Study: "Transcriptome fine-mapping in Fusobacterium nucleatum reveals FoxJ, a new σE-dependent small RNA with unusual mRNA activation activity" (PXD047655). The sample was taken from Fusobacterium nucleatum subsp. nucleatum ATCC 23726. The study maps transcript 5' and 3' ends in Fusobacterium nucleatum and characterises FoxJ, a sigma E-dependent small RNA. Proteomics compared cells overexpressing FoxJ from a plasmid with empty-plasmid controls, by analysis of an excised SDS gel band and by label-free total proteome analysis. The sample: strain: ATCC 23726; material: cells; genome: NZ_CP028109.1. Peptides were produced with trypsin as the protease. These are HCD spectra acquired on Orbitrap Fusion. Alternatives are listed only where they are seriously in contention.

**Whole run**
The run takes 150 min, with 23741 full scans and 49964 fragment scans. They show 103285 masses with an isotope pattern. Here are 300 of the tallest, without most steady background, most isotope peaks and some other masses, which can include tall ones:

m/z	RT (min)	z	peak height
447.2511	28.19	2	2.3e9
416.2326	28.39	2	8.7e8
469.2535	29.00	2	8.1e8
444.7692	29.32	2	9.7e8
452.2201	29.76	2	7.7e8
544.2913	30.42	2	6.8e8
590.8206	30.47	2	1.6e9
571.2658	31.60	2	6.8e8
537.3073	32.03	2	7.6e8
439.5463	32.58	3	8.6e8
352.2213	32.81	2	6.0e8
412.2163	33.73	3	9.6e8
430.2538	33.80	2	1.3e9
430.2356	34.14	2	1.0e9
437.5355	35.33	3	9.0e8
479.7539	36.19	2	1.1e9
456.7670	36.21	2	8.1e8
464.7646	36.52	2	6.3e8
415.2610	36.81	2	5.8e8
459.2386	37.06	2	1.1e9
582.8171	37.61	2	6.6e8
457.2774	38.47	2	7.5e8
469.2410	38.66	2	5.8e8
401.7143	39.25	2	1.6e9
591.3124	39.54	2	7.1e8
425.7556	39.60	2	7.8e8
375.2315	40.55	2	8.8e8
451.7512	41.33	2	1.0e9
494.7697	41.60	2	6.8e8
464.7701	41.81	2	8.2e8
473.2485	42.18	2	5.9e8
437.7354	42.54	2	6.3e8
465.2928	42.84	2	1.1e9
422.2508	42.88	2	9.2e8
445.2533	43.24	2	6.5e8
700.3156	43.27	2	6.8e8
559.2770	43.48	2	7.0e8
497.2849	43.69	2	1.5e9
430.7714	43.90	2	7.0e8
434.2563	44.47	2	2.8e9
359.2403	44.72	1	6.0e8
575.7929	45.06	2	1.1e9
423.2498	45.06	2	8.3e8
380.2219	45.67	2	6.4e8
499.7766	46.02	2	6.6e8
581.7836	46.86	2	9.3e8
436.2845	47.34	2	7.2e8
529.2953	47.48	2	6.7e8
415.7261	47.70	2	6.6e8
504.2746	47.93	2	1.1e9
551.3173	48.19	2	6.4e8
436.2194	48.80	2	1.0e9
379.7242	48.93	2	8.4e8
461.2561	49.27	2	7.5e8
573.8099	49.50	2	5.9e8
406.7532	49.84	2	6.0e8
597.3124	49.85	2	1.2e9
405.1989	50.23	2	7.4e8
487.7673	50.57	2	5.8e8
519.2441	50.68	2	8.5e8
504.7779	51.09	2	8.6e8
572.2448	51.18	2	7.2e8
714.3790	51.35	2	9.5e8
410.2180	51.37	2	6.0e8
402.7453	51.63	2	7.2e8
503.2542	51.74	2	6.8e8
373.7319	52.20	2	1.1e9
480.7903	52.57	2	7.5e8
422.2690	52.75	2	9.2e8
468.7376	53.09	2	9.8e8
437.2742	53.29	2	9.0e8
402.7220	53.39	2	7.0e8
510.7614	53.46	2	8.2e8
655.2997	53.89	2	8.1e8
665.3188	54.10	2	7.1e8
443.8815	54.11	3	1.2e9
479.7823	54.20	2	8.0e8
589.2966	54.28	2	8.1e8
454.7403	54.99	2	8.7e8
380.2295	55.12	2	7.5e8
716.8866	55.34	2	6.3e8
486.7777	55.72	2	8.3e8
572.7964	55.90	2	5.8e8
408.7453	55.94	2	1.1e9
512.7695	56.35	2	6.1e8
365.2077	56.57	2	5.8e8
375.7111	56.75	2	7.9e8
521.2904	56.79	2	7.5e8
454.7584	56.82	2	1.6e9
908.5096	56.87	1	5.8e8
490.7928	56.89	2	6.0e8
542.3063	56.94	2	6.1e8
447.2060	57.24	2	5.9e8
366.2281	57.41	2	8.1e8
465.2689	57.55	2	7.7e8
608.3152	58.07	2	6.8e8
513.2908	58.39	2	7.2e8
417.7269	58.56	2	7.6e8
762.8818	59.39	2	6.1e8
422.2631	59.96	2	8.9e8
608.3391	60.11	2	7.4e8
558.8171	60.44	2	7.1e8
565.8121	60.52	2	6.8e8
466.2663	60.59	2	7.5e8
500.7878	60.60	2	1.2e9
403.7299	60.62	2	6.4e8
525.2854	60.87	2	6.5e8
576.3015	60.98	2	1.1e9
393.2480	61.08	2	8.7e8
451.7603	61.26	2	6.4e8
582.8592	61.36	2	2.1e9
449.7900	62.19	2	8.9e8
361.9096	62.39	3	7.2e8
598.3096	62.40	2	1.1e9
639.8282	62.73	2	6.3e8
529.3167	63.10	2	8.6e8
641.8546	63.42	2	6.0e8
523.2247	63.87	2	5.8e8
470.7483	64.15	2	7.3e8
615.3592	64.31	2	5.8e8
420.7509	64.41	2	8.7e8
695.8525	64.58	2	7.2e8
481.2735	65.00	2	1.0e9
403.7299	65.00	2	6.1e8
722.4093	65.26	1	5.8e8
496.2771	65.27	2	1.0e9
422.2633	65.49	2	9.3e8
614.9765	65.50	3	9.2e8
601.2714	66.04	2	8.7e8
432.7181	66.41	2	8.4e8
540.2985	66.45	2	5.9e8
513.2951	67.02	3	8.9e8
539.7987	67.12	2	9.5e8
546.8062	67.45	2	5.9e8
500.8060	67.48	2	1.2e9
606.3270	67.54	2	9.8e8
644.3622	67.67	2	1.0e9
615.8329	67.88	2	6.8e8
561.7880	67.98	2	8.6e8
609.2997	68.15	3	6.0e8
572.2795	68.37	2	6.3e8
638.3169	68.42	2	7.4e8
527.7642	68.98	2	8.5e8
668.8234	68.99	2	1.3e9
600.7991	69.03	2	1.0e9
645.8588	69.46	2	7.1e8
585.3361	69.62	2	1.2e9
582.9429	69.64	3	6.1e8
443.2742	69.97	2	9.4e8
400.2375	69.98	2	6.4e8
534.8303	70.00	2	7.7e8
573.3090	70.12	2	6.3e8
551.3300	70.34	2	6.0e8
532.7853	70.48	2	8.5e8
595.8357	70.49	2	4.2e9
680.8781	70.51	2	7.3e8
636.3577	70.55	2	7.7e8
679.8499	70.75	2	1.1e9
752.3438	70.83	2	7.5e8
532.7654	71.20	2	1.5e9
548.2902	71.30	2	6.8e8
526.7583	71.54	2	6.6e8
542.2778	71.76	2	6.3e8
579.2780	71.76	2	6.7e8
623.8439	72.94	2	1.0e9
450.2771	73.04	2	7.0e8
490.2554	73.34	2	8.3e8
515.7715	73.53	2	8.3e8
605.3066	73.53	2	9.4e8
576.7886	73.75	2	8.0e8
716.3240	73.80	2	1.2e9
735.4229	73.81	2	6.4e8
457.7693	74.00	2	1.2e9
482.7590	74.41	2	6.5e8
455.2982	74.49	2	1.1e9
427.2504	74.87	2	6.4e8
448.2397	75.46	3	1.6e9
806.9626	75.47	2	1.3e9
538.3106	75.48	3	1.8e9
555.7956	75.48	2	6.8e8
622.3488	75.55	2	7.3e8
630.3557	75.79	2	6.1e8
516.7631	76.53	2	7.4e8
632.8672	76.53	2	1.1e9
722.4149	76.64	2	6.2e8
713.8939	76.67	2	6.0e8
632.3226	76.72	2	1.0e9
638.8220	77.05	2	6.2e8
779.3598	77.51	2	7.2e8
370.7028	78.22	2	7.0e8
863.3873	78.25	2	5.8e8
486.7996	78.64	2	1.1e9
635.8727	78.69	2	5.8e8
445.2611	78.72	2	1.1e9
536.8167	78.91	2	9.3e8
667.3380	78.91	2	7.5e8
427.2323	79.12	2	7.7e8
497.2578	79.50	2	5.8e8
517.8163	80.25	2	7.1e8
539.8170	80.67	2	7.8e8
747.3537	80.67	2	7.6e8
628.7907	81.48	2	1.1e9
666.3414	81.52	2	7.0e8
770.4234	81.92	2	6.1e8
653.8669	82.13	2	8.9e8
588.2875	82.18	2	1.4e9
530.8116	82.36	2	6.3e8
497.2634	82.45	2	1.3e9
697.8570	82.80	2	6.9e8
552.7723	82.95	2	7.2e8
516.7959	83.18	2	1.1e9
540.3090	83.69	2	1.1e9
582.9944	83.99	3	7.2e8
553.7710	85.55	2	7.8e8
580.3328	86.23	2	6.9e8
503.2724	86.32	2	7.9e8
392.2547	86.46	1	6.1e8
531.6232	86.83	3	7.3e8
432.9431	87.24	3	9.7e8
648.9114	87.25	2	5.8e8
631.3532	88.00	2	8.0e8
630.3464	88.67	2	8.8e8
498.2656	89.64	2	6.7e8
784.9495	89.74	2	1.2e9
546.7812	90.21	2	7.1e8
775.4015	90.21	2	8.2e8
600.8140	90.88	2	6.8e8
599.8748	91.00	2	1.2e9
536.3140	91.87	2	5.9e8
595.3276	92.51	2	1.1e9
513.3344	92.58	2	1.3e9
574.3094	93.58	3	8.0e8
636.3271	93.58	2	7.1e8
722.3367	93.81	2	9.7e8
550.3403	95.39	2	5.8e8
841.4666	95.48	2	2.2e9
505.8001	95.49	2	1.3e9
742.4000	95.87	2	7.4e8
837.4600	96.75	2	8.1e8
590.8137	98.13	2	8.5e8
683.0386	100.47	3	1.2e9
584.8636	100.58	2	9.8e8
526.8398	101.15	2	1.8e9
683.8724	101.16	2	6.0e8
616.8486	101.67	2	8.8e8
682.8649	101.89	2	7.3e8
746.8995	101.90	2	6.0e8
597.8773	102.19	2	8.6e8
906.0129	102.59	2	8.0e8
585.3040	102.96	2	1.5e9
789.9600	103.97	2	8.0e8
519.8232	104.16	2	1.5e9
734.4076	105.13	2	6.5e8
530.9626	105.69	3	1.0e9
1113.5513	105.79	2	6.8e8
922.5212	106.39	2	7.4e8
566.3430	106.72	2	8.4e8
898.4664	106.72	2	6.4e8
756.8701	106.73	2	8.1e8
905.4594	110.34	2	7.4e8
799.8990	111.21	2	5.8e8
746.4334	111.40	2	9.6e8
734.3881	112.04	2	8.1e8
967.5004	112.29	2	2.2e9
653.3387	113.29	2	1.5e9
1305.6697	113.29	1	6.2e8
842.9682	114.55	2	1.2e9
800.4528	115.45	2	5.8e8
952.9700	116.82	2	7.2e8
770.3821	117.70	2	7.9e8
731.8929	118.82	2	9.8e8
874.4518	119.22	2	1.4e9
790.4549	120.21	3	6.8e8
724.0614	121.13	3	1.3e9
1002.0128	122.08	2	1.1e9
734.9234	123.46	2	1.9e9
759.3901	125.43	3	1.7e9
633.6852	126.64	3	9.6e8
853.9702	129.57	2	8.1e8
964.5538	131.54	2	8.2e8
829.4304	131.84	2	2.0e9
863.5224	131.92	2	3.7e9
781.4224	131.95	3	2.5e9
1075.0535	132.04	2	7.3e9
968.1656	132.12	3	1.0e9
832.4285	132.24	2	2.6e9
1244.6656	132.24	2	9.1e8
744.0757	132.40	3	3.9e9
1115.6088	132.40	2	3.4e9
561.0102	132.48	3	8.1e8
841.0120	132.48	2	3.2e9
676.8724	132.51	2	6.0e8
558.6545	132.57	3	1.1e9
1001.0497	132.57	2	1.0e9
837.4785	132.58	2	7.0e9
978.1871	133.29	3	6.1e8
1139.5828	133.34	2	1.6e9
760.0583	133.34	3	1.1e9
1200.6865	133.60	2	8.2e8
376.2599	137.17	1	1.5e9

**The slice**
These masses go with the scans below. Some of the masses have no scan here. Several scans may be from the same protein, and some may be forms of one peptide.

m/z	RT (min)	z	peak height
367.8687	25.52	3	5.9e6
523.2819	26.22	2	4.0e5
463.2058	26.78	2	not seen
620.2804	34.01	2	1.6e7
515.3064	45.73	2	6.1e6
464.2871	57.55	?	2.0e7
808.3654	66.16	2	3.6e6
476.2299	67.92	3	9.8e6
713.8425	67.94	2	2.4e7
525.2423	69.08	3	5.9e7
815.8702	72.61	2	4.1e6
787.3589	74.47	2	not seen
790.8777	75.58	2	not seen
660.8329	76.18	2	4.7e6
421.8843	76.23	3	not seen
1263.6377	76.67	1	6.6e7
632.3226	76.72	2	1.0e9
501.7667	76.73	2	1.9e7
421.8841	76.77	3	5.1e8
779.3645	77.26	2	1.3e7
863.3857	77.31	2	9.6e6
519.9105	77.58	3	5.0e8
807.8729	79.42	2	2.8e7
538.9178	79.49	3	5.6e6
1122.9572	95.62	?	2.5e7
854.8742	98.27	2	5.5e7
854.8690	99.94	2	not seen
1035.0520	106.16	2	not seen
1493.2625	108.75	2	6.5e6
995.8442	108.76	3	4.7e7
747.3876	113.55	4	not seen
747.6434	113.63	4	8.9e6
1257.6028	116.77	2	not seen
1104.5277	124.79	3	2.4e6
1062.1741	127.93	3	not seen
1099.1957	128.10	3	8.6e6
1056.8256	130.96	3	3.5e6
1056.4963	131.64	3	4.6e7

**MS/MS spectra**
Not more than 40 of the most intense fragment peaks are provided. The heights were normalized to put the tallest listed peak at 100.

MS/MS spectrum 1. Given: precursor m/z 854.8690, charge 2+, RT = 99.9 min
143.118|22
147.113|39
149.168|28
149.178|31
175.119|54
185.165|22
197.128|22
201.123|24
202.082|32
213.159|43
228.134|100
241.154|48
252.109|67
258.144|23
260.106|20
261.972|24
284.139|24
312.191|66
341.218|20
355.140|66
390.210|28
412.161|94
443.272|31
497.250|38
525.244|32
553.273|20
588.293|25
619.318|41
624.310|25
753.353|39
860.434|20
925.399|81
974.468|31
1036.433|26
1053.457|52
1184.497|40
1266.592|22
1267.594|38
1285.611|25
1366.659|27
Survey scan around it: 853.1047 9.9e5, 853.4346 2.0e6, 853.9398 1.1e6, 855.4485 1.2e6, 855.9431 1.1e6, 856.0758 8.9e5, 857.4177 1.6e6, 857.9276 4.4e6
Top hit: [Gln->pyro-Glu]-QWGGLMQGDEAYAGSR
Posterior probability: 90%
Could also be: -
Peak assignments: y1+ (175.119), internal GGL (228.134), b3+ (355.140), y4+ (390.210), b4+ (412.161), a5+ (497.250), b5+ (525.244), y5+ (553.273), y6+ (624.310), y7+ (753.353), y9+ (925.399), y10-NH3+ (1036.433), y10+ (1053.457), y11+ (1184.497)

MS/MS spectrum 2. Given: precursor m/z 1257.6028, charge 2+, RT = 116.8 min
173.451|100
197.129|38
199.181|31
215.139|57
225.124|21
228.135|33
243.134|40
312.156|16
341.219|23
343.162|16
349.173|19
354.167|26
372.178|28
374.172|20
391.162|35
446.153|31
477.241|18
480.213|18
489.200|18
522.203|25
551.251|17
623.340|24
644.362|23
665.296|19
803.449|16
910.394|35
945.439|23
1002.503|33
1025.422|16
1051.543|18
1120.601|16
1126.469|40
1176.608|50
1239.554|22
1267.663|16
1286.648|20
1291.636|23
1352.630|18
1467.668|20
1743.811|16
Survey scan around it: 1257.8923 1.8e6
Top hit: LINSEDVYIDLLTDSGTNAMSDK
Posterior probability: 99%
Could also be: -
Peak assignments: a2+ (199.181), b3+ (341.219), y3+ (349.173), internal NSED (446.153), y4+ (480.213), y5+ (551.251), y6+ (665.296), y9+ (910.394), y10+ (1025.422), y11+ (1126.469), y12+ (1239.554), y13+ (1352.630), y14+ (1467.668), y16+ (1743.811)

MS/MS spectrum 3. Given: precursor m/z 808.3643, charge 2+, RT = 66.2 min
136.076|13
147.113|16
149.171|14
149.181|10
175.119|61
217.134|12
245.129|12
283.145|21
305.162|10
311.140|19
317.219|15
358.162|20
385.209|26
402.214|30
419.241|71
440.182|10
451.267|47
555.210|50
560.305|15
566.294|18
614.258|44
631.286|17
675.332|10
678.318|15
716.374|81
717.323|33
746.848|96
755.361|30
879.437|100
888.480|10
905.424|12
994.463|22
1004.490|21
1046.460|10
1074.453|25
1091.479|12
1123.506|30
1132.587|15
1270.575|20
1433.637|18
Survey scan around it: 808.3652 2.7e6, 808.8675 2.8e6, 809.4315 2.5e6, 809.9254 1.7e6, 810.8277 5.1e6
Top hit: [Acetyl]-M[Oxidation]RFEDYPAEPFR
Posterior probability: 99%
Could also be: -
Peak assignments: immonium Y (136.076), y1+ (175.119), y2-NH3+ (305.162), y3-NH3+ (402.214), y3+ (419.241), internal FEDY (555.210), y6+ (716.374), y7+ (879.437), y8+ (994.463), y9+ (1123.506), y10+ (1270.575)

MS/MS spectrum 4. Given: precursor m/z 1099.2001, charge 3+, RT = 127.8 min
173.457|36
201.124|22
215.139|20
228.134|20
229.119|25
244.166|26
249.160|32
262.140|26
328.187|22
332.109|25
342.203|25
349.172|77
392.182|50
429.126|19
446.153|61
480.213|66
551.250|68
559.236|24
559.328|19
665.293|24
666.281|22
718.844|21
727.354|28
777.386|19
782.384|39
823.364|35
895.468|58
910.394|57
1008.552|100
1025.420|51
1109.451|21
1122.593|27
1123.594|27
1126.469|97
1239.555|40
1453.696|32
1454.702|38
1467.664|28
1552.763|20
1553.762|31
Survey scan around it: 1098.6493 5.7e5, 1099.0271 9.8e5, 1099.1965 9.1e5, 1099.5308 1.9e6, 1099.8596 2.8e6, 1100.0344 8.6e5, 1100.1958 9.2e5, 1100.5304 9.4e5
Relative to scan 2, the neutral mass is about 781.39 Da heavier. The peaks in common include that scan's y4+, y5+, y6+, y9+, y10+, y11+, y12+ and y14+. Moved by the same mass: that scan's b3+ to 1122.593 (b10+ here).
Top hit: KAGYNTFLINSEDVYIDLLTDSGTNAMSDK
Posterior probability: 99%
Could also be: -
Peak assignments: internal ID-CO (201.124), internal LT (215.139), internal IN (228.134), internal ID (229.119), y2+ (262.140), internal SED (332.109), internal IDL (342.203), y3+ (349.172), internal YID (392.182), internal NSED (446.153), y4+ (480.213), y5+ (551.250), y6+ (665.293), b13-NH3++ (718.844), b13++ (727.354), b7+ (782.384), y8+ (823.364), b8+ (895.468), y9+ (910.394), b9+ (1008.552), y10+ (1025.420), y11-NH3+ (1109.451), b10+ (1122.593), b10+ 13C (1123.594), y11+ (1126.469), y12+ (1239.555), b13+ (1453.696), b13+ 13C (1454.702), y14+ (1467.664), b14+ (1552.763), b14+ 13C (1553.762)

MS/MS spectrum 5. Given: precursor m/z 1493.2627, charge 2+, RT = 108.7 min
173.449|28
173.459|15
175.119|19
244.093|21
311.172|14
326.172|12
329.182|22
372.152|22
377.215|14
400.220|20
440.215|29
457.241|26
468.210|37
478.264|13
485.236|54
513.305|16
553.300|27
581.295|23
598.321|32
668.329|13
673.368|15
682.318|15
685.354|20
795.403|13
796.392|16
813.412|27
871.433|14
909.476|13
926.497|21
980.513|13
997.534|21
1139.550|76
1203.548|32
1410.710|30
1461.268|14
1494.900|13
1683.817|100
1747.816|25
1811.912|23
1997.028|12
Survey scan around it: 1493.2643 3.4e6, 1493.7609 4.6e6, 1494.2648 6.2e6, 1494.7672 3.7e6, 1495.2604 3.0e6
Top hit: GAENILSQIAIKPGQYVPGNM[Oxidation]YFTTTR
Posterior probability: 90%
Could also be: -
Peak assignments: y1+ (175.119), internal EN (244.093), internal LSQ-H2O (311.172), internal LSQ (329.182), b4+ (372.152), y3+ (377.215), internal SQIA (400.220), a5+ (457.241), b5-NH3+ (468.210), y4+ (478.264), b5+ (485.236), b6-NH3+ (581.295), b6+ (598.321), b7-NH3+ (668.329), b7+ (685.354), b8-H2O+ (795.403), b8-NH3+ (796.392), b8+ (813.412), y7-CH4SO+ (871.433), b9-NH3+ (909.476), b9+ (926.497), b10-NH3+ (980.513), b10+ (997.534), y10-CH4SO+ (1139.550), y10+ (1203.548), parent-CH4SO++ (1461.268), y15-CH4SO+ (1683.817), y15+ (1747.816), y16-CH4SO+ (1811.912)

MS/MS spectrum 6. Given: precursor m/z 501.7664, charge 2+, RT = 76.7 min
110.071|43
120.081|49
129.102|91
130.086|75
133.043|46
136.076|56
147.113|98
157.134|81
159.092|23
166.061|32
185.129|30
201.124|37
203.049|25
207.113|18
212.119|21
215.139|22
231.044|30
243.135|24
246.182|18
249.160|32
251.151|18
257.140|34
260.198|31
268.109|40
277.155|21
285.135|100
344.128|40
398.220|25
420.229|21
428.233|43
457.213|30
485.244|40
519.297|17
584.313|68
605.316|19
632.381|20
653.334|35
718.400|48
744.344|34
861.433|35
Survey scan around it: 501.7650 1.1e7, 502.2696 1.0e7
Top hit: FHLEETVK
Posterior probability: 99%
Could also be: -
Peak assignments: immonium H (110.071), immonium F (120.081), y1-H2O+ (129.102), y1-NH3+ (130.086), y1+ (147.113), y2+ (246.182), a2+ (257.140), b2+ (285.135), b3+ (398.220), y7++ (428.233), y5+ (605.316), y6+ (718.400)

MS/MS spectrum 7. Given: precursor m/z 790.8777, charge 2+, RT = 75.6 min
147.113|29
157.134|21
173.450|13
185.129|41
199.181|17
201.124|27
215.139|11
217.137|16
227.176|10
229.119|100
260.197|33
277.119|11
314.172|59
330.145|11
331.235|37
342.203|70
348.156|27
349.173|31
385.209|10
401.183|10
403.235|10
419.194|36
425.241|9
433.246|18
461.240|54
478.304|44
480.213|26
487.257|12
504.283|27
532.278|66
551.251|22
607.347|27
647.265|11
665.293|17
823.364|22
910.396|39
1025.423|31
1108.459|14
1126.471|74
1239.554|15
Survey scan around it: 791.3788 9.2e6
Relative to scan 2, the neutral mass is about 933.45 Da lighter. Shared peaks include scan 2's y3+, y4+, y5+, y6+, y9+, y10+, y11+ and y12+.
Top hit: IDLLTDSGTNAMSDK
Posterior probability: 99%
Could also be: -
Peak assignments: y1+ (147.113), internal LL-CO (199.181), a2+ (201.124), internal LT (215.139), internal LL (227.176), b2+ (229.119), b3+ (342.203), y3+ (349.173), y4+ (480.213), y5+ (551.251), y6+ (665.293), y8+ (823.364), y9+ (910.396), y10+ (1025.423), y11-H2O+ (1108.459), y11+ (1126.471), y12+ (1239.554)

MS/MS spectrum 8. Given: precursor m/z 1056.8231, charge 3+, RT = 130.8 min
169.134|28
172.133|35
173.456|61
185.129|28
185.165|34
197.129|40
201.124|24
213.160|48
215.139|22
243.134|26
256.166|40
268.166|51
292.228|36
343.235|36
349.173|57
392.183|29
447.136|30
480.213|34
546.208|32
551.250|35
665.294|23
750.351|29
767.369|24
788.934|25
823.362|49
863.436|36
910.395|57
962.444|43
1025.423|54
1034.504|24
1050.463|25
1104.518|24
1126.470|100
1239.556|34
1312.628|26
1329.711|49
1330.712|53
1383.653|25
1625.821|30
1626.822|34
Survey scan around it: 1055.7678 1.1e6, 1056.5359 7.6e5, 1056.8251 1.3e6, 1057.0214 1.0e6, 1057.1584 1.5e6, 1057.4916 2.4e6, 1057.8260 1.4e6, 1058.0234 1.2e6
Relative to scan 4, this peptide measures about 127.13 Da lighter. Shared peaks include scan 4's y4+, y5+, y6+, y8+, y9+, y10+, y11+ and y12+.
Top hit: AGYNTFLIN[Deamidated]SEDVYIDLLTDSGTNAMSDK
Posterior probability: 65%
Could also be: AGYNTFLINSEDVYIDLLTDSGTNAMSDK isolated at M+1 10%
Peak assignments under the best match: y3+ (349.173), internal YID (392.183), internal N[Deamidated]SED (447.136), y4+ (480.213), y5+ (551.250), y6+ (665.294), b7-NH3+ (750.351), b7+ (767.369), y8+ (823.362), b8-NH3+ (863.436), y9+ (910.395), y10+ (1025.423), y11+ (1126.470), y12+ (1239.556)

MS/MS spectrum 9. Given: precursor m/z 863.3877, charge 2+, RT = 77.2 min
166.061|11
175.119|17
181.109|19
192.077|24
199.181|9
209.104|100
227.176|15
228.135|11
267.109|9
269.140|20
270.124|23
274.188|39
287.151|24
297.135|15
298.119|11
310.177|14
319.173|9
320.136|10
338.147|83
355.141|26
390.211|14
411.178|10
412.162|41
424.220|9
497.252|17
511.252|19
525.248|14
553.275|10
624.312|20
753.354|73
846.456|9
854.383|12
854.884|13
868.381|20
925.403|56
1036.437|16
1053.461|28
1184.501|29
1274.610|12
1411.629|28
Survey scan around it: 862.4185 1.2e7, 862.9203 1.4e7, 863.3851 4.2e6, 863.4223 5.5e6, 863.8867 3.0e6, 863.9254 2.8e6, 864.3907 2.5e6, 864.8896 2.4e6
Against scan 1, the neutral mass is about 17.04 Da heavier. Recurring here: that scan's y1+, y4+, y5+, y6+, y7+, y9+, y10+ and y11+.
Top hit: QWGGLMQGDEAYAGSR
Posterior probability: 99%
Could also be: -
Peak assignments: y1+ (175.119), internal GGL (228.135), a2+ (287.151), b2-H2O+ (297.135), b2-NH3+ (298.119), y3+ (319.173), b3-NH3+ (355.141), y4+ (390.211), b4-H2O+ (411.178), b4-NH3+ (412.162), b5-NH3+ (525.248), y5+ (553.275), y6+ (624.312), y7+ (753.354), parent-H2O++ (854.383), parent-H2O++ 13C (854.884), y8+ (868.381), y9+ (925.403), y10-NH3+ (1036.437), y10+ (1053.461), y11+ (1184.501), y14+ (1411.629)

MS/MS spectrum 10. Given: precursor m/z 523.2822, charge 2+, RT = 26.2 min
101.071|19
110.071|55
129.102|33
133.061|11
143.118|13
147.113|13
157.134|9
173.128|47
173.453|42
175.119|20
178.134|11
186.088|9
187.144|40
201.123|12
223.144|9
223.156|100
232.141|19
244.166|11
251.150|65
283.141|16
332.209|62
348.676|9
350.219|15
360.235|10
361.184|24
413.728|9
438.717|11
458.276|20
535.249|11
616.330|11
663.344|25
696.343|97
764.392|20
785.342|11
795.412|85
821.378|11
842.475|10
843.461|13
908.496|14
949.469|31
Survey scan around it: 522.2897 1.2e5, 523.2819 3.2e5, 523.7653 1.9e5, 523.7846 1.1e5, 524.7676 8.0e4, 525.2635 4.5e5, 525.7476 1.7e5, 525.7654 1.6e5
Top hit: HIVPTHQ[Deamidated]GR
Posterior probability: 99%
Could also be: -
Peak assignments: immonium H (110.071), y1+ (175.119), a2+ (223.156), y2+ (232.141), b2+ (251.150), b3-H2O+ (332.209), y6++ (348.676), b3+ (350.219), y3+ (361.184), y6+ (696.343), y7+ (795.412), y8+ (908.496)

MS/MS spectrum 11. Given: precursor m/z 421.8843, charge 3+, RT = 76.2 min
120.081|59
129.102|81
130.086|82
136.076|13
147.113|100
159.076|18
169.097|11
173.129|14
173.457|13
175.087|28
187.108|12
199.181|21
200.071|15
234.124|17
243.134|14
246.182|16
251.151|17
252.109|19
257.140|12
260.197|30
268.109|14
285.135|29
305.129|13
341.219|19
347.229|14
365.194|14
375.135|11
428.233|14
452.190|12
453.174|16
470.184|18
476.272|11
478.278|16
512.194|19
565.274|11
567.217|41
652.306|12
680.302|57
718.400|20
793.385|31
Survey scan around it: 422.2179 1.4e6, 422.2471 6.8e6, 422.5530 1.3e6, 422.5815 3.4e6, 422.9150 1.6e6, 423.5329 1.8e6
Relative to scan 6, the neutral mass is about 261.11 Da heavier. Shared peaks include scan 6's y1+, y2+, y6+ and y7++.
Top hit: NFFHLEETVK
Posterior probability: 99%
Could also be: -
Peak assignments: immonium F (120.081), y1-H2O+ (129.102), y1-NH3+ (130.086), y1+ (147.113), a2+ (234.124), y2+ (246.182), y3+ (347.229), y7++ (428.233), y4+ (476.272), y6+ (718.400)

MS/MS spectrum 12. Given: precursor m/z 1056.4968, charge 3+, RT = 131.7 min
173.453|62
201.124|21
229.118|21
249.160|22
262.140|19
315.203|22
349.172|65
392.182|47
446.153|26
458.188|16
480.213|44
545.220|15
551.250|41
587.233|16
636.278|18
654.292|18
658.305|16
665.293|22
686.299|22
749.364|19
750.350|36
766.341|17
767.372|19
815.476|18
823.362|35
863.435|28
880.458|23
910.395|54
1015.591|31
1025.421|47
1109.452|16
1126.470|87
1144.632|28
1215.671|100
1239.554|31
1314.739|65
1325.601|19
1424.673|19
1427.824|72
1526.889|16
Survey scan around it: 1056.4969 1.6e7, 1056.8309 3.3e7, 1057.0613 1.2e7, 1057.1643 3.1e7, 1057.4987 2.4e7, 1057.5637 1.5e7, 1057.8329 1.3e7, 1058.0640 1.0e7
Against scan 4, this peptide measures about 128.11 Da lighter. The peaks in common include that scan's y4+, y5+, y6+, y8+, y9+, y10+, y11+ and y12+. Shifted by that mass: scan 4's b8+ to 767.372 (b7+ here), b9+ to 880.458 (b8+ here), b13+ to 1325.601 (b12+ here), b14+ to 1424.673 (b13+ here).
Top hit: AGYNTFLINSEDVYIDLLTDSGTNAMSDK
Posterior probability: 99%
Could also be: -
Peak assignments: y2+ (262.140), y3+ (349.172), internal YID (392.182), internal NSED (446.153), y4+ (480.213), y5+ (551.250), b6-H2O+ (636.278), b6+ (654.292), y6+ (665.293), b7-H2O+ (749.364), b7-NH3+ (750.350), y7+ (766.341), b7+ (767.372), y8+ (823.362), b8-NH3+ (863.435), b8+ (880.458), y9+ (910.395), y10+ (1025.421), y11-NH3+ (1109.452), y11+ (1126.470), y12+ (1239.554), b12+ (1325.601), b13+ (1424.673)
Probable second peptide in the scan: DLNGDAVLVAESIAAQIEKR, 2+, precursor 1056.57. Ions: b2+ (229.118), y7+ (815.476), y9+ (1015.591), y10+ (1144.632), y11+ (1215.671), y12+ (1314.739), y13+ (1427.824), y14+ (1526.889)

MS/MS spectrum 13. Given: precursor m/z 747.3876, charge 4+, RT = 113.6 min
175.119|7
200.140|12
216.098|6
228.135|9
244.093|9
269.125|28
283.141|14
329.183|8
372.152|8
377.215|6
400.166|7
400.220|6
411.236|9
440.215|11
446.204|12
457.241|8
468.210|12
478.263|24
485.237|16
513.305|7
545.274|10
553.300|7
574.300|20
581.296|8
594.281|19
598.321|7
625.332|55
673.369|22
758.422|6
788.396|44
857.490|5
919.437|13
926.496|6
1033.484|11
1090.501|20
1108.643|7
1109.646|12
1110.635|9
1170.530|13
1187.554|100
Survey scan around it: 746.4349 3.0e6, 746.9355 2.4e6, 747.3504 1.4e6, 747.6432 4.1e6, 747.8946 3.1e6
Top hit: GAENILSQIAIKP[Oxidation]GQYVPGNMYFTTTR isolated at M+1
Posterior probability: 99%
Could also be: -
Peak assignments: y1+ (175.119), internal NI-CO (200.140), internal SQ (216.098), internal NI (228.135), internal EN (244.093), internal PGN (269.125), internal LSQ (329.183), b4+ (372.152), y3+ (377.215), internal PGNM (400.166), internal SQIA (400.220), a5+ (457.241), b5-NH3+ (468.210), y4+ (478.263), b5+ (485.237), b6-NH3+ (581.296), y10++ (594.281), b6+ (598.321), y5+ (625.332), y6+ (788.396), y7+ (919.437), b9+ (926.496), y8+ (1033.484), y9+ (1090.501), y10-NH3+ (1170.530), y10+ (1187.554)

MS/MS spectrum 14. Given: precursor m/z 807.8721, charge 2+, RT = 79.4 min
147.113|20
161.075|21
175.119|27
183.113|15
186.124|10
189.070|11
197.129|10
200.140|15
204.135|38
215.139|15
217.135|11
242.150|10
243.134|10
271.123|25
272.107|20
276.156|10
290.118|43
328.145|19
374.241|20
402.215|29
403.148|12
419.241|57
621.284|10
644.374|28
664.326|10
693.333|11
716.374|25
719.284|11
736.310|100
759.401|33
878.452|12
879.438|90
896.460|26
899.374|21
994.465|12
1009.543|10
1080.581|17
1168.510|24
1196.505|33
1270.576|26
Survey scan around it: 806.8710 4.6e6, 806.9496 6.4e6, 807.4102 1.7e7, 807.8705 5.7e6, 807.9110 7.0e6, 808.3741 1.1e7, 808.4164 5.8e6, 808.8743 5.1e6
Compared with scan 3, this peptide measures about 0.98 Da lighter. The peaks in common include that scan's y1+, y3+, y6+, y7+, y8+ and y10+.
Top hit: [Carbamidomethyl]-MRFEDYPAEPFR
Posterior probability: 90%
Could also be: -
Peak assignments: a1+ (161.075), y1+ (175.119), b1+ (189.070), b2-NH3+ (328.145), y3-NH3+ (402.215), y3+ (419.241), b4+ (621.284), y6+ (716.374), b5-NH3+ (719.284), b5+ (736.310), y7+ (879.438), b6+ (899.374), y8+ (994.465), a9+ (1168.510), b9+ (1196.505), y10+ (1270.576)

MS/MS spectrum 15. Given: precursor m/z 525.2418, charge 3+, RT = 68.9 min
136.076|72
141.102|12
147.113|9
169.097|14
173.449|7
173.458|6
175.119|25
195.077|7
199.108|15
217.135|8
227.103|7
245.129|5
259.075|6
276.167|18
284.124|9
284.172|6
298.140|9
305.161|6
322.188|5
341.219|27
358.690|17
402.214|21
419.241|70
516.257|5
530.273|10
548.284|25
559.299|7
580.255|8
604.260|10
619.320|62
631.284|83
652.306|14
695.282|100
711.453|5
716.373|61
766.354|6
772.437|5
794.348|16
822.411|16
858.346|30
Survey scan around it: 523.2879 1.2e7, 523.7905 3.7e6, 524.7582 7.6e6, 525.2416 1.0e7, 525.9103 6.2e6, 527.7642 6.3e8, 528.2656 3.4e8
Top hit: MRYEDYPAEPFR
Posterior probability: 70%
Could also be: M[Oxidation]RFEDYPAEPFR 20%
Peak assignments under the best match: immonium Y (136.076), internal PA-CO (141.102), internal PA (169.097), y1+ (175.119), internal EP-CO (199.108), internal PF-CO (217.135), internal EP (227.103), internal PF (245.129), internal PAE (298.140), y2-NH3+ (305.161), y2+ (322.188), y6++ (358.690), y3-NH3+ (402.214), y3+ (419.241), y4-H2O+ (530.273), y4+ (548.284), b4+ (580.255), y5+ (619.320), b5+ (695.282), y6+ (716.373), b6+ (858.346)

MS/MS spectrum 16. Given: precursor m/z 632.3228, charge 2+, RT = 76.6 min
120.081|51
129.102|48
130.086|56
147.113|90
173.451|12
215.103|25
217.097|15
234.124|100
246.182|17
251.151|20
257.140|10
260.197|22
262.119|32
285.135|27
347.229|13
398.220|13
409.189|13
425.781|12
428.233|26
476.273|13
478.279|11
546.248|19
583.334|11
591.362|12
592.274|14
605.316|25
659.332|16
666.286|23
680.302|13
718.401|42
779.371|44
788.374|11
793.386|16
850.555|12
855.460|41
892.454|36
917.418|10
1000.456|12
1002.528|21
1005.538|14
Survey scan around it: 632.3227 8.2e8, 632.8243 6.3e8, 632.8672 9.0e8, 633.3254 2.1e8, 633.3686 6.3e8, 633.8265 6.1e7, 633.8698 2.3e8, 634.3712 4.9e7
Same neutral mass as scan 11, at another charge and at about the same time. Shared peaks include scan 11's y1+, y2+, y3+, y4+, y6+ and y7++.
Top hit: NFFHLEETVK
Posterior probability: 99%
Could also be: -
Peak assignments: immonium F (120.081), y1-H2O+ (129.102), y1-NH3+ (130.086), y1+ (147.113), a2+ (234.124), y2+ (246.182), internal HL (251.151), internal FH-CO (257.140), b2+ (262.119), internal FH (285.135), y3+ (347.229), internal FHL (398.220), b3+ (409.189), y7++ (428.233), y4+ (476.273), b4+ (546.248), y5+ (605.316), b5+ (659.332), y6+ (718.401), b6+ (788.374), y7+ (855.460), b7+ (917.418), b8-H2O+ (1000.456), y8+ (1002.528)
Probable second peptide in the scan: VDAEHNLLLIK, 2+, precursor 632.87. Ions: b2+ (215.103), y2+ (260.197), b6+ (666.286), b7+ (779.371), y7+ (850.555), b8+ (892.454), b9+ (1005.538)

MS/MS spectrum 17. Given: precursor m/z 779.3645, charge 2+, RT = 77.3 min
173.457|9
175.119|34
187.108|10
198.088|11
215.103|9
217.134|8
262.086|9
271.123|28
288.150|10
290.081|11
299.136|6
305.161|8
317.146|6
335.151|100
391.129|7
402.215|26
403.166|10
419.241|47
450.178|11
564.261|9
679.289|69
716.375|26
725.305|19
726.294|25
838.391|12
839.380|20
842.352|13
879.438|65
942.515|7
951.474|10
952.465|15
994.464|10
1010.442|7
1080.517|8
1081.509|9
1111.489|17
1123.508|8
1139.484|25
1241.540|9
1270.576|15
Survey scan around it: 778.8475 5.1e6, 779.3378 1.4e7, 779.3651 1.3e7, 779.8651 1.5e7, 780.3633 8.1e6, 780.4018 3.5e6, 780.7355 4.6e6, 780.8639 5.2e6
Relative to scan 14, this peptide measures about 57.02 Da lighter. Shared peaks include that scan's y1+, y3+, y6+, y7+, y8+ and y10+. Shifted by that mass: scan 14's b4+ to 564.261, b5+ to 679.289, b6+ to 842.352, b9+ to 1139.484.
Top hit: MRFEDYPAEPFR
Posterior probability: 99%
Could also be: -
Peak assignments: y1+ (175.119), b2-NH3+ (271.123), b2+ (288.150), y2-NH3+ (305.161), y3-NH3+ (402.215), y3+ (419.241), b4+ (564.261), b5+ (679.289), y6+ (716.375), b6+ (842.352), y7+ (879.438), y8+ (994.464), b8+ (1010.442), a9+ (1111.489), y9+ (1123.508), b9+ (1139.484), y10+ (1270.576)
Probable second peptide in the scan: GSATC[Carbamidomethyl]ELIFENC[Carbamidomethyl]R, 2+, precursor 778.85. Ions: b4+ (317.146), y2+ (335.151), y5+ (725.305), y6+ (838.391), y7+ (951.474), y8+ (1080.517)

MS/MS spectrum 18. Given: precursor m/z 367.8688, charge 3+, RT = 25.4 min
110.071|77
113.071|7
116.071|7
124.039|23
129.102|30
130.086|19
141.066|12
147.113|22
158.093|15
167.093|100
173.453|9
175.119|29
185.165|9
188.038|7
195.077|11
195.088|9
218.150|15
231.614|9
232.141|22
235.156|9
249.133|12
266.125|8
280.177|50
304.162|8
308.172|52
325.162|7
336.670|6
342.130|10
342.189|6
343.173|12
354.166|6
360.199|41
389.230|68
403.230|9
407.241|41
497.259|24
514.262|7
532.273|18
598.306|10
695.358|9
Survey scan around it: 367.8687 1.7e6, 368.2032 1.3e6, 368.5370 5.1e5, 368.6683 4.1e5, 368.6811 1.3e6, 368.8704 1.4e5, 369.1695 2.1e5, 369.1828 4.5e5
Top hit: H[Carbamidomethyl]IVPTHQGR
Posterior probability: 80%
Could also be: [Carbamidomethyl]-HIVPTHQGR 5%
Peak assignments under the best match: immonium H (110.071), y1-NH3+ (158.093), a1+ (167.093), y1+ (175.119), y2+ (232.141), y4++ (249.133), internal HQ (266.125), a2+ (280.177), b2+ (308.172), y3-H2O+ (342.189), y3-NH3+ (343.173), y3+ (360.199), b3-H2O+ (389.230), b3+ (407.241), y4+ (497.259), y5+ (598.306), y6+ (695.358)

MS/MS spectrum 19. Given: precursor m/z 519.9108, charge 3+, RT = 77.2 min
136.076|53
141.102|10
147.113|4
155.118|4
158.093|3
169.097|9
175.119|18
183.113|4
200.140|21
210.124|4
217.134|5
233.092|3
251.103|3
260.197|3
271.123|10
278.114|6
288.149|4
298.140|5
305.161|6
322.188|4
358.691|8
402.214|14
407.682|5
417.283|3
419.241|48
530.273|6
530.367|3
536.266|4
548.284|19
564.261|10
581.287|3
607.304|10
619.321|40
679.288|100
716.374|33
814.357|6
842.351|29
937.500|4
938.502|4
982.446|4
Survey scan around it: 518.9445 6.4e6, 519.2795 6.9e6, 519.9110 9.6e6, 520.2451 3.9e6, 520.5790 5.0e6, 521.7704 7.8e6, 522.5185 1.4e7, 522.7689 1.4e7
Same neutral mass as scan 17, in a different charge state and at about the same time. Recurring here: scan 17's b2+, b4+, b5+, b6+, y1+, y3+ and y6+.
Top hit: MRFEDYPAEPFR
Posterior probability: 99%
Could also be: -
Peak assignments: immonium Y (136.076), internal PA-CO (141.102), y1-NH3+ (158.093), internal PA (169.097), y1+ (175.119), y3++ (210.124), b2-NH3+ (271.123), b2+ (288.149), internal PAE (298.140), y2-NH3+ (305.161), y2+ (322.188), y6++ (358.691), y3-NH3+ (402.214), y3+ (419.241), y4-H2O+ (530.273), a4+ (536.266), y4+ (548.284), b4+ (564.261), y5+ (619.321), b5+ (679.288), y6+ (716.374), a6+ (814.357), b6+ (842.351)

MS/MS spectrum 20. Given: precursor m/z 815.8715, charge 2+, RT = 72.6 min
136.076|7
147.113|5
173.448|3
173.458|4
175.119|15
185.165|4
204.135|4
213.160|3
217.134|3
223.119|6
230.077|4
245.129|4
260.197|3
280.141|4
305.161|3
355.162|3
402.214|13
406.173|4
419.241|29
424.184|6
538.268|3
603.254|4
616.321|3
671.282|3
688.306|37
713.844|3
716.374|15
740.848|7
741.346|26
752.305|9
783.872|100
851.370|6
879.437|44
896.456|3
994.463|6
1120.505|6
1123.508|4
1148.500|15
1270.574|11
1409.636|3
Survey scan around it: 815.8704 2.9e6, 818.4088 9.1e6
Compared with scan 3, this peptide measures about 15.01 Da heavier. The peaks in common include scan 3's y1+, y3+, y6+, y7+, y8+, y9+ and y10+.
Top hit: [Carbamidomethyl]-M[Oxidation]RFEDYPAEPFR
Posterior probability: 90%
Could also be: -
Peak assignments: immonium Y (136.076), y1+ (175.119), y2-NH3+ (305.161), y3-NH3+ (402.214), y3+ (419.241), b5-CH4SO+ (688.306), y11++ (713.844), y6+ (716.374), b5+ (752.305), parent-CH4SO++ (783.872), b6-CH4SO+ (851.370), y7+ (879.437), y8+ (994.463), y9+ (1123.508), b9-CH4SO+ (1148.500), y10+ (1270.574)

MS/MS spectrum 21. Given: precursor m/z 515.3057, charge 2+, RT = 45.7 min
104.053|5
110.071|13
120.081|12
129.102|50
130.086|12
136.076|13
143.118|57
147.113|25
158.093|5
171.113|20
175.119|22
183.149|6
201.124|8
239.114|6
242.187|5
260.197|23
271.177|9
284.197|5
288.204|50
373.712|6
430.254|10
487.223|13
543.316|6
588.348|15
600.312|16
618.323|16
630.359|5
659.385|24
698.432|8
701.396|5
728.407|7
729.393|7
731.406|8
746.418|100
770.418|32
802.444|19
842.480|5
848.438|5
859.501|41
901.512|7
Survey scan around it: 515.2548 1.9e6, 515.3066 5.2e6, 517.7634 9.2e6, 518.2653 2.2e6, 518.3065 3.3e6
Top hit: GIISAGRDIK
Posterior probability: 99%
Could also be: -
Peak assignments: y1-H2O+ (129.102), y1-NH3+ (130.086), a2+ (143.118), y1+ (147.113), b2+ (171.113), internal IS (201.124), y2-H2O+ (242.187), y2+ (260.197), b3+ (284.197), y7++ (373.712), y8++ (430.254), y5+ (588.348), y6+ (659.385), y7-H2O+ (728.407), y7-NH3+ (729.393), y7+ (746.418), b8+ (770.418), y8-NH3+ (842.480), y8+ (859.501)

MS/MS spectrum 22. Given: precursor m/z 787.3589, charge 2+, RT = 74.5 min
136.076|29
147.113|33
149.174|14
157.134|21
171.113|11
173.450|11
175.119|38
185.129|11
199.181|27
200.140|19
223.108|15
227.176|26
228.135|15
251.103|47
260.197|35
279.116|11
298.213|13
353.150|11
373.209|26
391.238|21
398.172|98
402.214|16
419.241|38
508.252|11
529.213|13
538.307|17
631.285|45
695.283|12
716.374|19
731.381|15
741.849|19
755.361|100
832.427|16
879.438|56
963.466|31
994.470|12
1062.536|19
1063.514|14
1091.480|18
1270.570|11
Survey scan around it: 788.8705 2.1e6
Relative to scan 20, the neutral mass is about 57.03 Da lighter. Recurring here: scan 20's y1+, y3+, y6+, y7+, y8+ and y10+. Moved by the same mass: that scan's b5+ to 695.283.
Top hit: M[Oxidation]RFEDYPAEPFR
Posterior probability: 90%
Could also be: -
Peak assignments: immonium Y (136.076), y1+ (175.119), y3-NH3+ (402.214), y3+ (419.241), b5-CH4SO+ (631.285), b5+ (695.283), y6+ (716.374), parent-CH4SO++ (755.361), y7+ (879.438), y8+ (994.470), b9-CH4SO+ (1091.480), y10+ (1270.570)

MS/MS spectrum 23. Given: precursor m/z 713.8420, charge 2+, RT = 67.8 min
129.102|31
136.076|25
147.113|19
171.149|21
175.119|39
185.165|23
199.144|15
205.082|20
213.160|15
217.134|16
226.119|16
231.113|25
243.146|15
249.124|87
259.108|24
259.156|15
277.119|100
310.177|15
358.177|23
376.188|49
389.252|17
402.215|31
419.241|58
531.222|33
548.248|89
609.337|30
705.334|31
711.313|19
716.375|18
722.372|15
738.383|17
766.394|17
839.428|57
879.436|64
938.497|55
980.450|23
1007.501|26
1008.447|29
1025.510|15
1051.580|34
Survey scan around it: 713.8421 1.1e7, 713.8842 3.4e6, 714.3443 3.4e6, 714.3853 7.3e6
Against scan 19, this peptide measures about 131.04 Da lighter. Shared peaks include that scan's y1+, y3+ and y6+. Shifted by that mass: that scan's b5+ to 548.248 (b4+ here), b6+ to 711.313 (b5+ here).
Top hit: RFEDYPAEPFR
Posterior probability: 90%
Could also be: -
Peak assignments: immonium Y (136.076), y1+ (175.119), y3-NH3+ (402.215), y3+ (419.241), b4-NH3+ (531.222), b4+ (548.248), parent-NH3++ (705.334), b5+ (711.313), y6+ (716.375), y7+ (879.436), a8+ (980.450), b8+ (1008.447)
Probable second peptide in the scan: EFVIVTEGYNKK, 2+, precursor 713.88. Ions: y1+ (147.113), b2+ (277.119), b3+ (376.188), y3+ (389.252), y5+ (609.337), y6+ (738.383), y7+ (839.428), y8+ (938.497), y9+ (1051.580)

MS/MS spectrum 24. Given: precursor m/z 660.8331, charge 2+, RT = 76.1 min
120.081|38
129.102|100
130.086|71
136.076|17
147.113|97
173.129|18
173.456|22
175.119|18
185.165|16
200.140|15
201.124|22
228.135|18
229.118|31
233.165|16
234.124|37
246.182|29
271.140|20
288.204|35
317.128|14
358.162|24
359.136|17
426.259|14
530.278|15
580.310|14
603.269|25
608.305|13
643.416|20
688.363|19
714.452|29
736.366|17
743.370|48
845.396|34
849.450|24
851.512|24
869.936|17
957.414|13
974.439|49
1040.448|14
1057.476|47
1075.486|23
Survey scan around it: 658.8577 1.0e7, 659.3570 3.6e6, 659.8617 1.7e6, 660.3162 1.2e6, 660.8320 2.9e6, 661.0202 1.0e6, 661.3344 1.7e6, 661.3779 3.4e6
Against scan 16, this peptide measures about 57.02 Da heavier. The peaks in common include scan 16's y1+ and y2+. Moved by the same mass: that scan's b4+ to 603.269, b6+ to 845.396, b7+ to 974.439.
Top hit: NFFH[Carbamidomethyl]LEETVK
Posterior probability: 70%
Could also be: -
Peak assignments: immonium F (120.081), y1-H2O+ (129.102), y1-NH3+ (130.086), y1+ (147.113), internal TV-CO (173.129), internal TV (201.124), a2+ (234.124), y2+ (246.182), y8++ (530.278), b4+ (603.269), b6+ (845.396), b7-NH3+ (957.414), b7+ (974.439), b8-H2O+ (1057.476), b8+ (1075.486)

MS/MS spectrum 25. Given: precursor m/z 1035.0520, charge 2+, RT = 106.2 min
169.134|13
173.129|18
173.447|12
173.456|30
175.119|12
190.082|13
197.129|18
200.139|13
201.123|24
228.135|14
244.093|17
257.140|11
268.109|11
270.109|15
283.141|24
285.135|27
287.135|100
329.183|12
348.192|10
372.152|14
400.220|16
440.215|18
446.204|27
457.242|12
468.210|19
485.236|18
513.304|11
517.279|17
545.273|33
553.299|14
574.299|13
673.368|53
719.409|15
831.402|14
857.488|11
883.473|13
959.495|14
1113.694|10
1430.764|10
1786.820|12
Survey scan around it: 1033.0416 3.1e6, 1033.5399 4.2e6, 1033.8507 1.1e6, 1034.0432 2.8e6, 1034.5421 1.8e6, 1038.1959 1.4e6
Compared with scan 5, this peptide measures about 916.42 Da lighter. Shared peaks include scan 5's b4+ and b5+. Moved by the same mass: scan 5's y15+ to 831.402 (y8+ here).
Top hit: GAENILSQIAIKPGQYVPGN
Posterior probability: 90%
Could also be: -
Peak assignments: y2+ (190.082), y3-NH3+ (270.109), internal PGQ (283.141), y3+ (287.135), internal LSQ (329.183), b4+ (372.152), internal SQIA (400.220), internal PGQY (446.204), a5+ (457.242), b5-NH3+ (468.210), b5+ (485.236), internal PGQYV (545.273), y8+ (831.402), b17-NH3++ (883.473), y9+ (959.495)

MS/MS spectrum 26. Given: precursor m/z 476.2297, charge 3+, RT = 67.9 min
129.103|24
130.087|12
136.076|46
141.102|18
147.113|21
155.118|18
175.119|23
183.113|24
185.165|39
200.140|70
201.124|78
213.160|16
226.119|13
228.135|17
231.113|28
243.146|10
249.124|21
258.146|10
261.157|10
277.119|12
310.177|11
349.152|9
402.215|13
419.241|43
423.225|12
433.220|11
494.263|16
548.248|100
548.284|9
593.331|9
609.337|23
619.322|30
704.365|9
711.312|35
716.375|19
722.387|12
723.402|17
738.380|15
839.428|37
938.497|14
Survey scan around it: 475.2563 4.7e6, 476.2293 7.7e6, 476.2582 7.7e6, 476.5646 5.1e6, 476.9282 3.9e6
The same neutral mass as scan 23, at another charge and at about the same time. Shared peaks include that scan's b4+, b5+, y1+, y3+ and y6+.
Top hit: RFEDYPAEPFR
Posterior probability: 99%
Could also be: -
Peak assignments: immonium Y (136.076), y1+ (175.119), y3-NH3+ (402.215), y3+ (419.241), b3+ (433.220), b4+ (548.248), y4+ (548.284), y5+ (619.322), b5+ (711.312), y6+ (716.375)
Probable second peptide in the scan: EFVIVTEGYNKK, 3+, precursor 476.26. Ions: y1+ (147.113), b2+ (277.119), y5+ (609.337), y6+ (738.380), y7+ (839.428), y8+ (938.497)

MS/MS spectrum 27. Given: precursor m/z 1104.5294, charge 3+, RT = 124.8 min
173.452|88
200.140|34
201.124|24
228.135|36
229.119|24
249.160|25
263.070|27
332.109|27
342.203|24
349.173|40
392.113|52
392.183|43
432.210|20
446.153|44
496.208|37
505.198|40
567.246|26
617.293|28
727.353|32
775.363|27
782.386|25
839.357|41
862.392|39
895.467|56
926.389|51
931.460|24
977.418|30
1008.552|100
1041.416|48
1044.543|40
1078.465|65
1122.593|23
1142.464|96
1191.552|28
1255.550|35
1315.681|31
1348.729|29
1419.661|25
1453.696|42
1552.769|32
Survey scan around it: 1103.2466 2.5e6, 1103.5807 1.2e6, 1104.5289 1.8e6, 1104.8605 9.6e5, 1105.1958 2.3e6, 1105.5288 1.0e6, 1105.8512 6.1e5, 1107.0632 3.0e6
Compared with scan 4, the neutral mass is about 15.99 Da heavier. The peaks in common include that scan's b7+, b8+, b9+, b10+, b13+, b13++, b14+ and y3+. Shifted by that mass: that scan's y4+ to 496.208, y5+ to 567.246, y8+ to 839.357, y9+ to 926.389, y10+ to 1041.416.
Top hit: KAGYNTFLINSEDVYIDLLTDSGTNAM[Oxidation]SDK
Posterior probability: 99%
Could also be: -
Peak assignments: b2+ (200.140), internal ID-CO (201.124), internal IN (228.135), internal ID (229.119), internal SED (332.109), internal IDL (342.203), y3+ (349.173), internal YID (392.183), y4-CH4SO+ (432.210), internal NSED (446.153), y4+ (496.208), y5+ (567.246), y6-CH4SO+ (617.293), b13++ (727.353), y8-CH4SO+ (775.363), b7+ (782.386), y8+ (839.357), y9-CH4SO+ (862.392), b8+ (895.467), y9+ (926.389), y10-CH4SO+ (977.418), b9+ (1008.552), y10+ (1041.416), y11-CH4SO+ (1078.465), b10+ (1122.593), y11+ (1142.464), y12-CH4SO+ (1191.552), y12+ (1255.550), y14-CH4SO+ (1419.661), b13+ (1453.696), b14+ (1552.769)

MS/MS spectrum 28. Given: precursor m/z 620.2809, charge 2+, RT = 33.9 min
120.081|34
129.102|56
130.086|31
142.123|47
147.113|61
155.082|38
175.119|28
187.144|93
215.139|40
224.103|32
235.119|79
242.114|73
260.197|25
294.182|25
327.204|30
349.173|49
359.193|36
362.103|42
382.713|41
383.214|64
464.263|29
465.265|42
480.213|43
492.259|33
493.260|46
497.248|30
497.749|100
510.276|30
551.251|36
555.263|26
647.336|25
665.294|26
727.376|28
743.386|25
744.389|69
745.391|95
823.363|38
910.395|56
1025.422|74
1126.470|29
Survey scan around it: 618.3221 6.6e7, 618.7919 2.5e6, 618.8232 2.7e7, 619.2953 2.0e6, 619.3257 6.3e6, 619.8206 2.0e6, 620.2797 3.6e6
Relative to scan 7, this peptide measures about 341.19 Da lighter. Recurring here: that scan's y3+, y4+, y5+, y6+, y8+, y9+, y10+ and y11+.
Top hit: LTDSGTNAMSDK
Posterior probability: 99%
Could also be: -
Peak assignments: y1-H2O+ (129.102), y1-NH3+ (130.086), y1+ (147.113), a2+ (187.144), b2+ (215.139), y3+ (349.173), y4+ (480.213), y5+ (551.251), y6+ (665.294), y8+ (823.363), y9+ (910.395), y10+ (1025.422), y11+ (1126.470)

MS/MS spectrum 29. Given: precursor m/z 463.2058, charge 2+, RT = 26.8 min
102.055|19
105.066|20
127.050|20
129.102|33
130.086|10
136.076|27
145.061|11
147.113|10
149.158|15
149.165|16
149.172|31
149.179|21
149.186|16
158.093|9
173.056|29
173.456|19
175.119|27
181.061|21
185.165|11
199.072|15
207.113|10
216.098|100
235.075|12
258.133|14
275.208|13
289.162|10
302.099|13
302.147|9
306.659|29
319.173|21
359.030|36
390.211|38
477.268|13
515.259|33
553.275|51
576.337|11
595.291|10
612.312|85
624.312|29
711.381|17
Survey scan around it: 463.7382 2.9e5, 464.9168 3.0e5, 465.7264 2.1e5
Compared with scan 9, this peptide measures about 800.36 Da lighter. Shared peaks include that scan's y1+, y3+, y4+, y5+ and y6+.
Top hit: GDEAYAGSR
Posterior probability: 99%
Could also be: -
Peak assignments: immonium E (102.055), immonium Y (136.076), a2+ (145.061), y1-NH3+ (158.093), b2+ (173.056), y1+ (175.119), internal AGS (216.098), b3+ (302.099), y3-NH3+ (302.147), y3+ (319.173), y4+ (390.211), y5+ (553.275), y6+ (624.312)

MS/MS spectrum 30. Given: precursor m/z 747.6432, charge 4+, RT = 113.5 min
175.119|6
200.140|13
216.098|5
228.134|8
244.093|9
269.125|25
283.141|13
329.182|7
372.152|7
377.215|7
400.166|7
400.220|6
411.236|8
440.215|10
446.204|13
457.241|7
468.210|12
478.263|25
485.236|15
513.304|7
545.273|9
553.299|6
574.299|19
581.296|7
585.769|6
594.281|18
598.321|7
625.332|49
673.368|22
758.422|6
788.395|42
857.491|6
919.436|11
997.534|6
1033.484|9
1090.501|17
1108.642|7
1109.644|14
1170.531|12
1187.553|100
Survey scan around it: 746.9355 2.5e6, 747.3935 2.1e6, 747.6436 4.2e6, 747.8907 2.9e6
Top hit: GAENILSQIAIKP[Oxidation]GQYVPGNMYFTTTR isolated at M+2
Posterior probability: 90%
Could also be: -
Peak assignments: y1+ (175.119), internal NI-CO (200.140), internal SQ (216.098), internal NI (228.134), internal EN (244.093), internal PGN (269.125), internal LSQ (329.182), b4+ (372.152), y3+ (377.215), internal PGNM (400.166), internal SQIA (400.220), a5+ (457.241), b5-NH3+ (468.210), y4+ (478.263), b5+ (485.236), b6-NH3+ (581.296), y10-NH3++ (585.769), y10++ (594.281), b6+ (598.321), y5+ (625.332), y6+ (788.395), y7+ (919.436), b10+ (997.534), y8+ (1033.484), y9+ (1090.501), y10-NH3+ (1170.531), y10+ (1187.553)

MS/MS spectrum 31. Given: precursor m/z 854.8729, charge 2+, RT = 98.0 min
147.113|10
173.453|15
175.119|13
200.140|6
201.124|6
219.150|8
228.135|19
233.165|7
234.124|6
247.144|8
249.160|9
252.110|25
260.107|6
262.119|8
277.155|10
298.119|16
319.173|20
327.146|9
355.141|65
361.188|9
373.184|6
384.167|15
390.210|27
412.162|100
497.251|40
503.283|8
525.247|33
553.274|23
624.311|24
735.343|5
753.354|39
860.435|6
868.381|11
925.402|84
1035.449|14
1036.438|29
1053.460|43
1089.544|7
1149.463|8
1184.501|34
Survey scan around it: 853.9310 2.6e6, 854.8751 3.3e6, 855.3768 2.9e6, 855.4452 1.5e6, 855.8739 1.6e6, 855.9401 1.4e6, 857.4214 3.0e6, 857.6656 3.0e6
The same precursor as scan 1, but 2 min earlier. The peaks in common include scan 1's y1+, y4+, y5+, y6+, y7+, y9+, y10+ and y11+.
Top hit: [Gln->pyro-Glu]-QWGGLMQGDEAYAGSR
Posterior probability: 99%
Could also be: -
Peak assignments: y1+ (175.119), internal GGL (228.135), internal MQ (260.107), b2+ (298.119), y3+ (319.173), a3+ (327.146), b3+ (355.141), y4-NH3+ (373.184), a4+ (384.167), y4+ (390.210), b4+ (412.162), a5+ (497.251), b5+ (525.247), y5+ (553.274), y6+ (624.311), y7-H2O+ (735.343), y7+ (753.354), y8+ (868.381), y9+ (925.402), y10-H2O+ (1035.449), y10-NH3+ (1036.438), y10+ (1053.460), y11+ (1184.501)

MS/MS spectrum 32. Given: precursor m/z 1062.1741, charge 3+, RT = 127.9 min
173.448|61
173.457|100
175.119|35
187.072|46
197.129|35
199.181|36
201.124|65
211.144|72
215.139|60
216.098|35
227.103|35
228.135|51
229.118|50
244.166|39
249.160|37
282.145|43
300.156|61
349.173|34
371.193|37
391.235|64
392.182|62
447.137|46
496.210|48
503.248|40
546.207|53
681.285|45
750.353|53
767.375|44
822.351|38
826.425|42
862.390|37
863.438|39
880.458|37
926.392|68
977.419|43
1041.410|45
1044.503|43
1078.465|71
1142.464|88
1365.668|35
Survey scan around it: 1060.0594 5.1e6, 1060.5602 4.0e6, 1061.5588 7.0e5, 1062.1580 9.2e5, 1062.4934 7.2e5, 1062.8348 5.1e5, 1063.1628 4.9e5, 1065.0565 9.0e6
Top hit: AGYNTFLINSEDVYIDLLTDSGTNAM[Oxidation]SDK isolated at M+1
Posterior probability: 85%
Could also be: -
Peak assignments: y3+ (349.173), internal YID (392.182), y4+ (496.210), y5-CH4SO+ (503.248), y6+ (681.285), b7-NH3+ (750.353), b7+ (767.375), y9-CH4SO+ (862.390), b8-NH3+ (863.438), b8+ (880.458), y9+ (926.392), y10-CH4SO+ (977.419), y10+ (1041.410), y11-CH4SO+ (1078.465), y11+ (1142.464)

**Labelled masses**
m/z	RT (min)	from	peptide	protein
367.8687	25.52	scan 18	H[Carbamidomethyl]IVPTHQGR (site uncertain)	tpl
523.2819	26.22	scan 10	HIVPTHQ[Deamidated]GR	tpl
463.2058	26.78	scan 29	GDEAYAGSR	tpl
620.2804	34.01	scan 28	LTDSGTNAMSDK	tpl
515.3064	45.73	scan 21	GIISAGRDIK	a variant or close relative of tpl
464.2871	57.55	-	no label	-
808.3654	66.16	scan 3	[Acetyl]-M[Oxidation]RFEDYPAEPFR	tpl
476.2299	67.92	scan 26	RFEDYPAEPFR	tpl
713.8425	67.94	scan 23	RFEDYPAEPFR	tpl
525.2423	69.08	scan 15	MRYEDYPAEPFR (uncertain)	a variant or close relative of tpl, if the peptide is right
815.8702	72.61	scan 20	[Carbamidomethyl]-M[Oxidation]RFEDYPAEPFR	tpl
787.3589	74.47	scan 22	M[Oxidation]RFEDYPAEPFR	tpl
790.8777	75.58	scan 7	IDLLTDSGTNAMSDK	tpl
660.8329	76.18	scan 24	NFFH[Carbamidomethyl]LEETVK (uncertain)	tpl, if the peptide is right
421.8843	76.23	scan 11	NFFHLEETVK	tpl
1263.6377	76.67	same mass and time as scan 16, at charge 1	NFFHLEETVK	tpl
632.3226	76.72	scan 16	NFFHLEETVK	tpl
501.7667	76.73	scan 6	FHLEETVK	tpl
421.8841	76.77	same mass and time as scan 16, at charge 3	NFFHLEETVK	tpl
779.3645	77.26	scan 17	MRFEDYPAEPFR	tpl
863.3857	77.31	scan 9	QWGGLMQGDEAYAGSR	tpl
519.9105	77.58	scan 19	MRFEDYPAEPFR	tpl
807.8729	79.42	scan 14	[Carbamidomethyl]-MRFEDYPAEPFR	tpl
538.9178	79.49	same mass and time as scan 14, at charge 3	[Carbamidomethyl]-MRFEDYPAEPFR	tpl
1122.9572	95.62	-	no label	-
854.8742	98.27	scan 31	[Gln->pyro-Glu]-QWGGLMQGDEAYAGSR	tpl
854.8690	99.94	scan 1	[Gln->pyro-Glu]-QWGGLMQGDEAYAGSR	tpl
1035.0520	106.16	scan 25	GAENILSQIAIKPGQYVPGN	tpl
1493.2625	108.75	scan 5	GAENILSQIAIKPGQYVPGNM[Oxidation]YFTTTR	tpl
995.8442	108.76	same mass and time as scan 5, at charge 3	GAENILSQIAIKPGQYVPGNM[Oxidation]YFTTTR	tpl
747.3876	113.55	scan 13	GAENILSQIAIKP[Oxidation]GQYVPGNMYFTTTR isolated at M+1	tpl
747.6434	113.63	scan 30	GAENILSQIAIKP[Oxidation]GQYVPGNMYFTTTR isolated at M+2	tpl
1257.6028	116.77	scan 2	LINSEDVYIDLLTDSGTNAMSDK	tpl
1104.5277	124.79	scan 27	KAGYNTFLINSEDVYIDLLTDSGTNAM[Oxidation]SDK	tpl
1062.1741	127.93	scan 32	AGYNTFLINSEDVYIDLLTDSGTNAM[Oxidation]SDK isolated at M+1	tpl
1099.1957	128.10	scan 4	KAGYNTFLINSEDVYIDLLTDSGTNAMSDK	tpl
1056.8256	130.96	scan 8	AGYNTFLIN[Deamidated]SEDVYIDLLTDSGTNAMSDK (uncertain)	tpl, if the peptide is right
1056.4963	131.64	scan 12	AGYNTFLINSEDVYIDLLTDSGTNAMSDK	tpl

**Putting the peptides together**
- Scans 1, 2, 3, 4, 5, 6, 7, 9, 10, 11, 12, 13, 14, 16, 17, 18, 19, 20, 21, 22, 23, 25, 26, 27, 28, 29, 30, 31 and 32: 15 peptides of Tyrosine phenol-lyase (tpl, Q8RHM6) or of its close relatives. Scans 8, 15 and 24 may belong here too.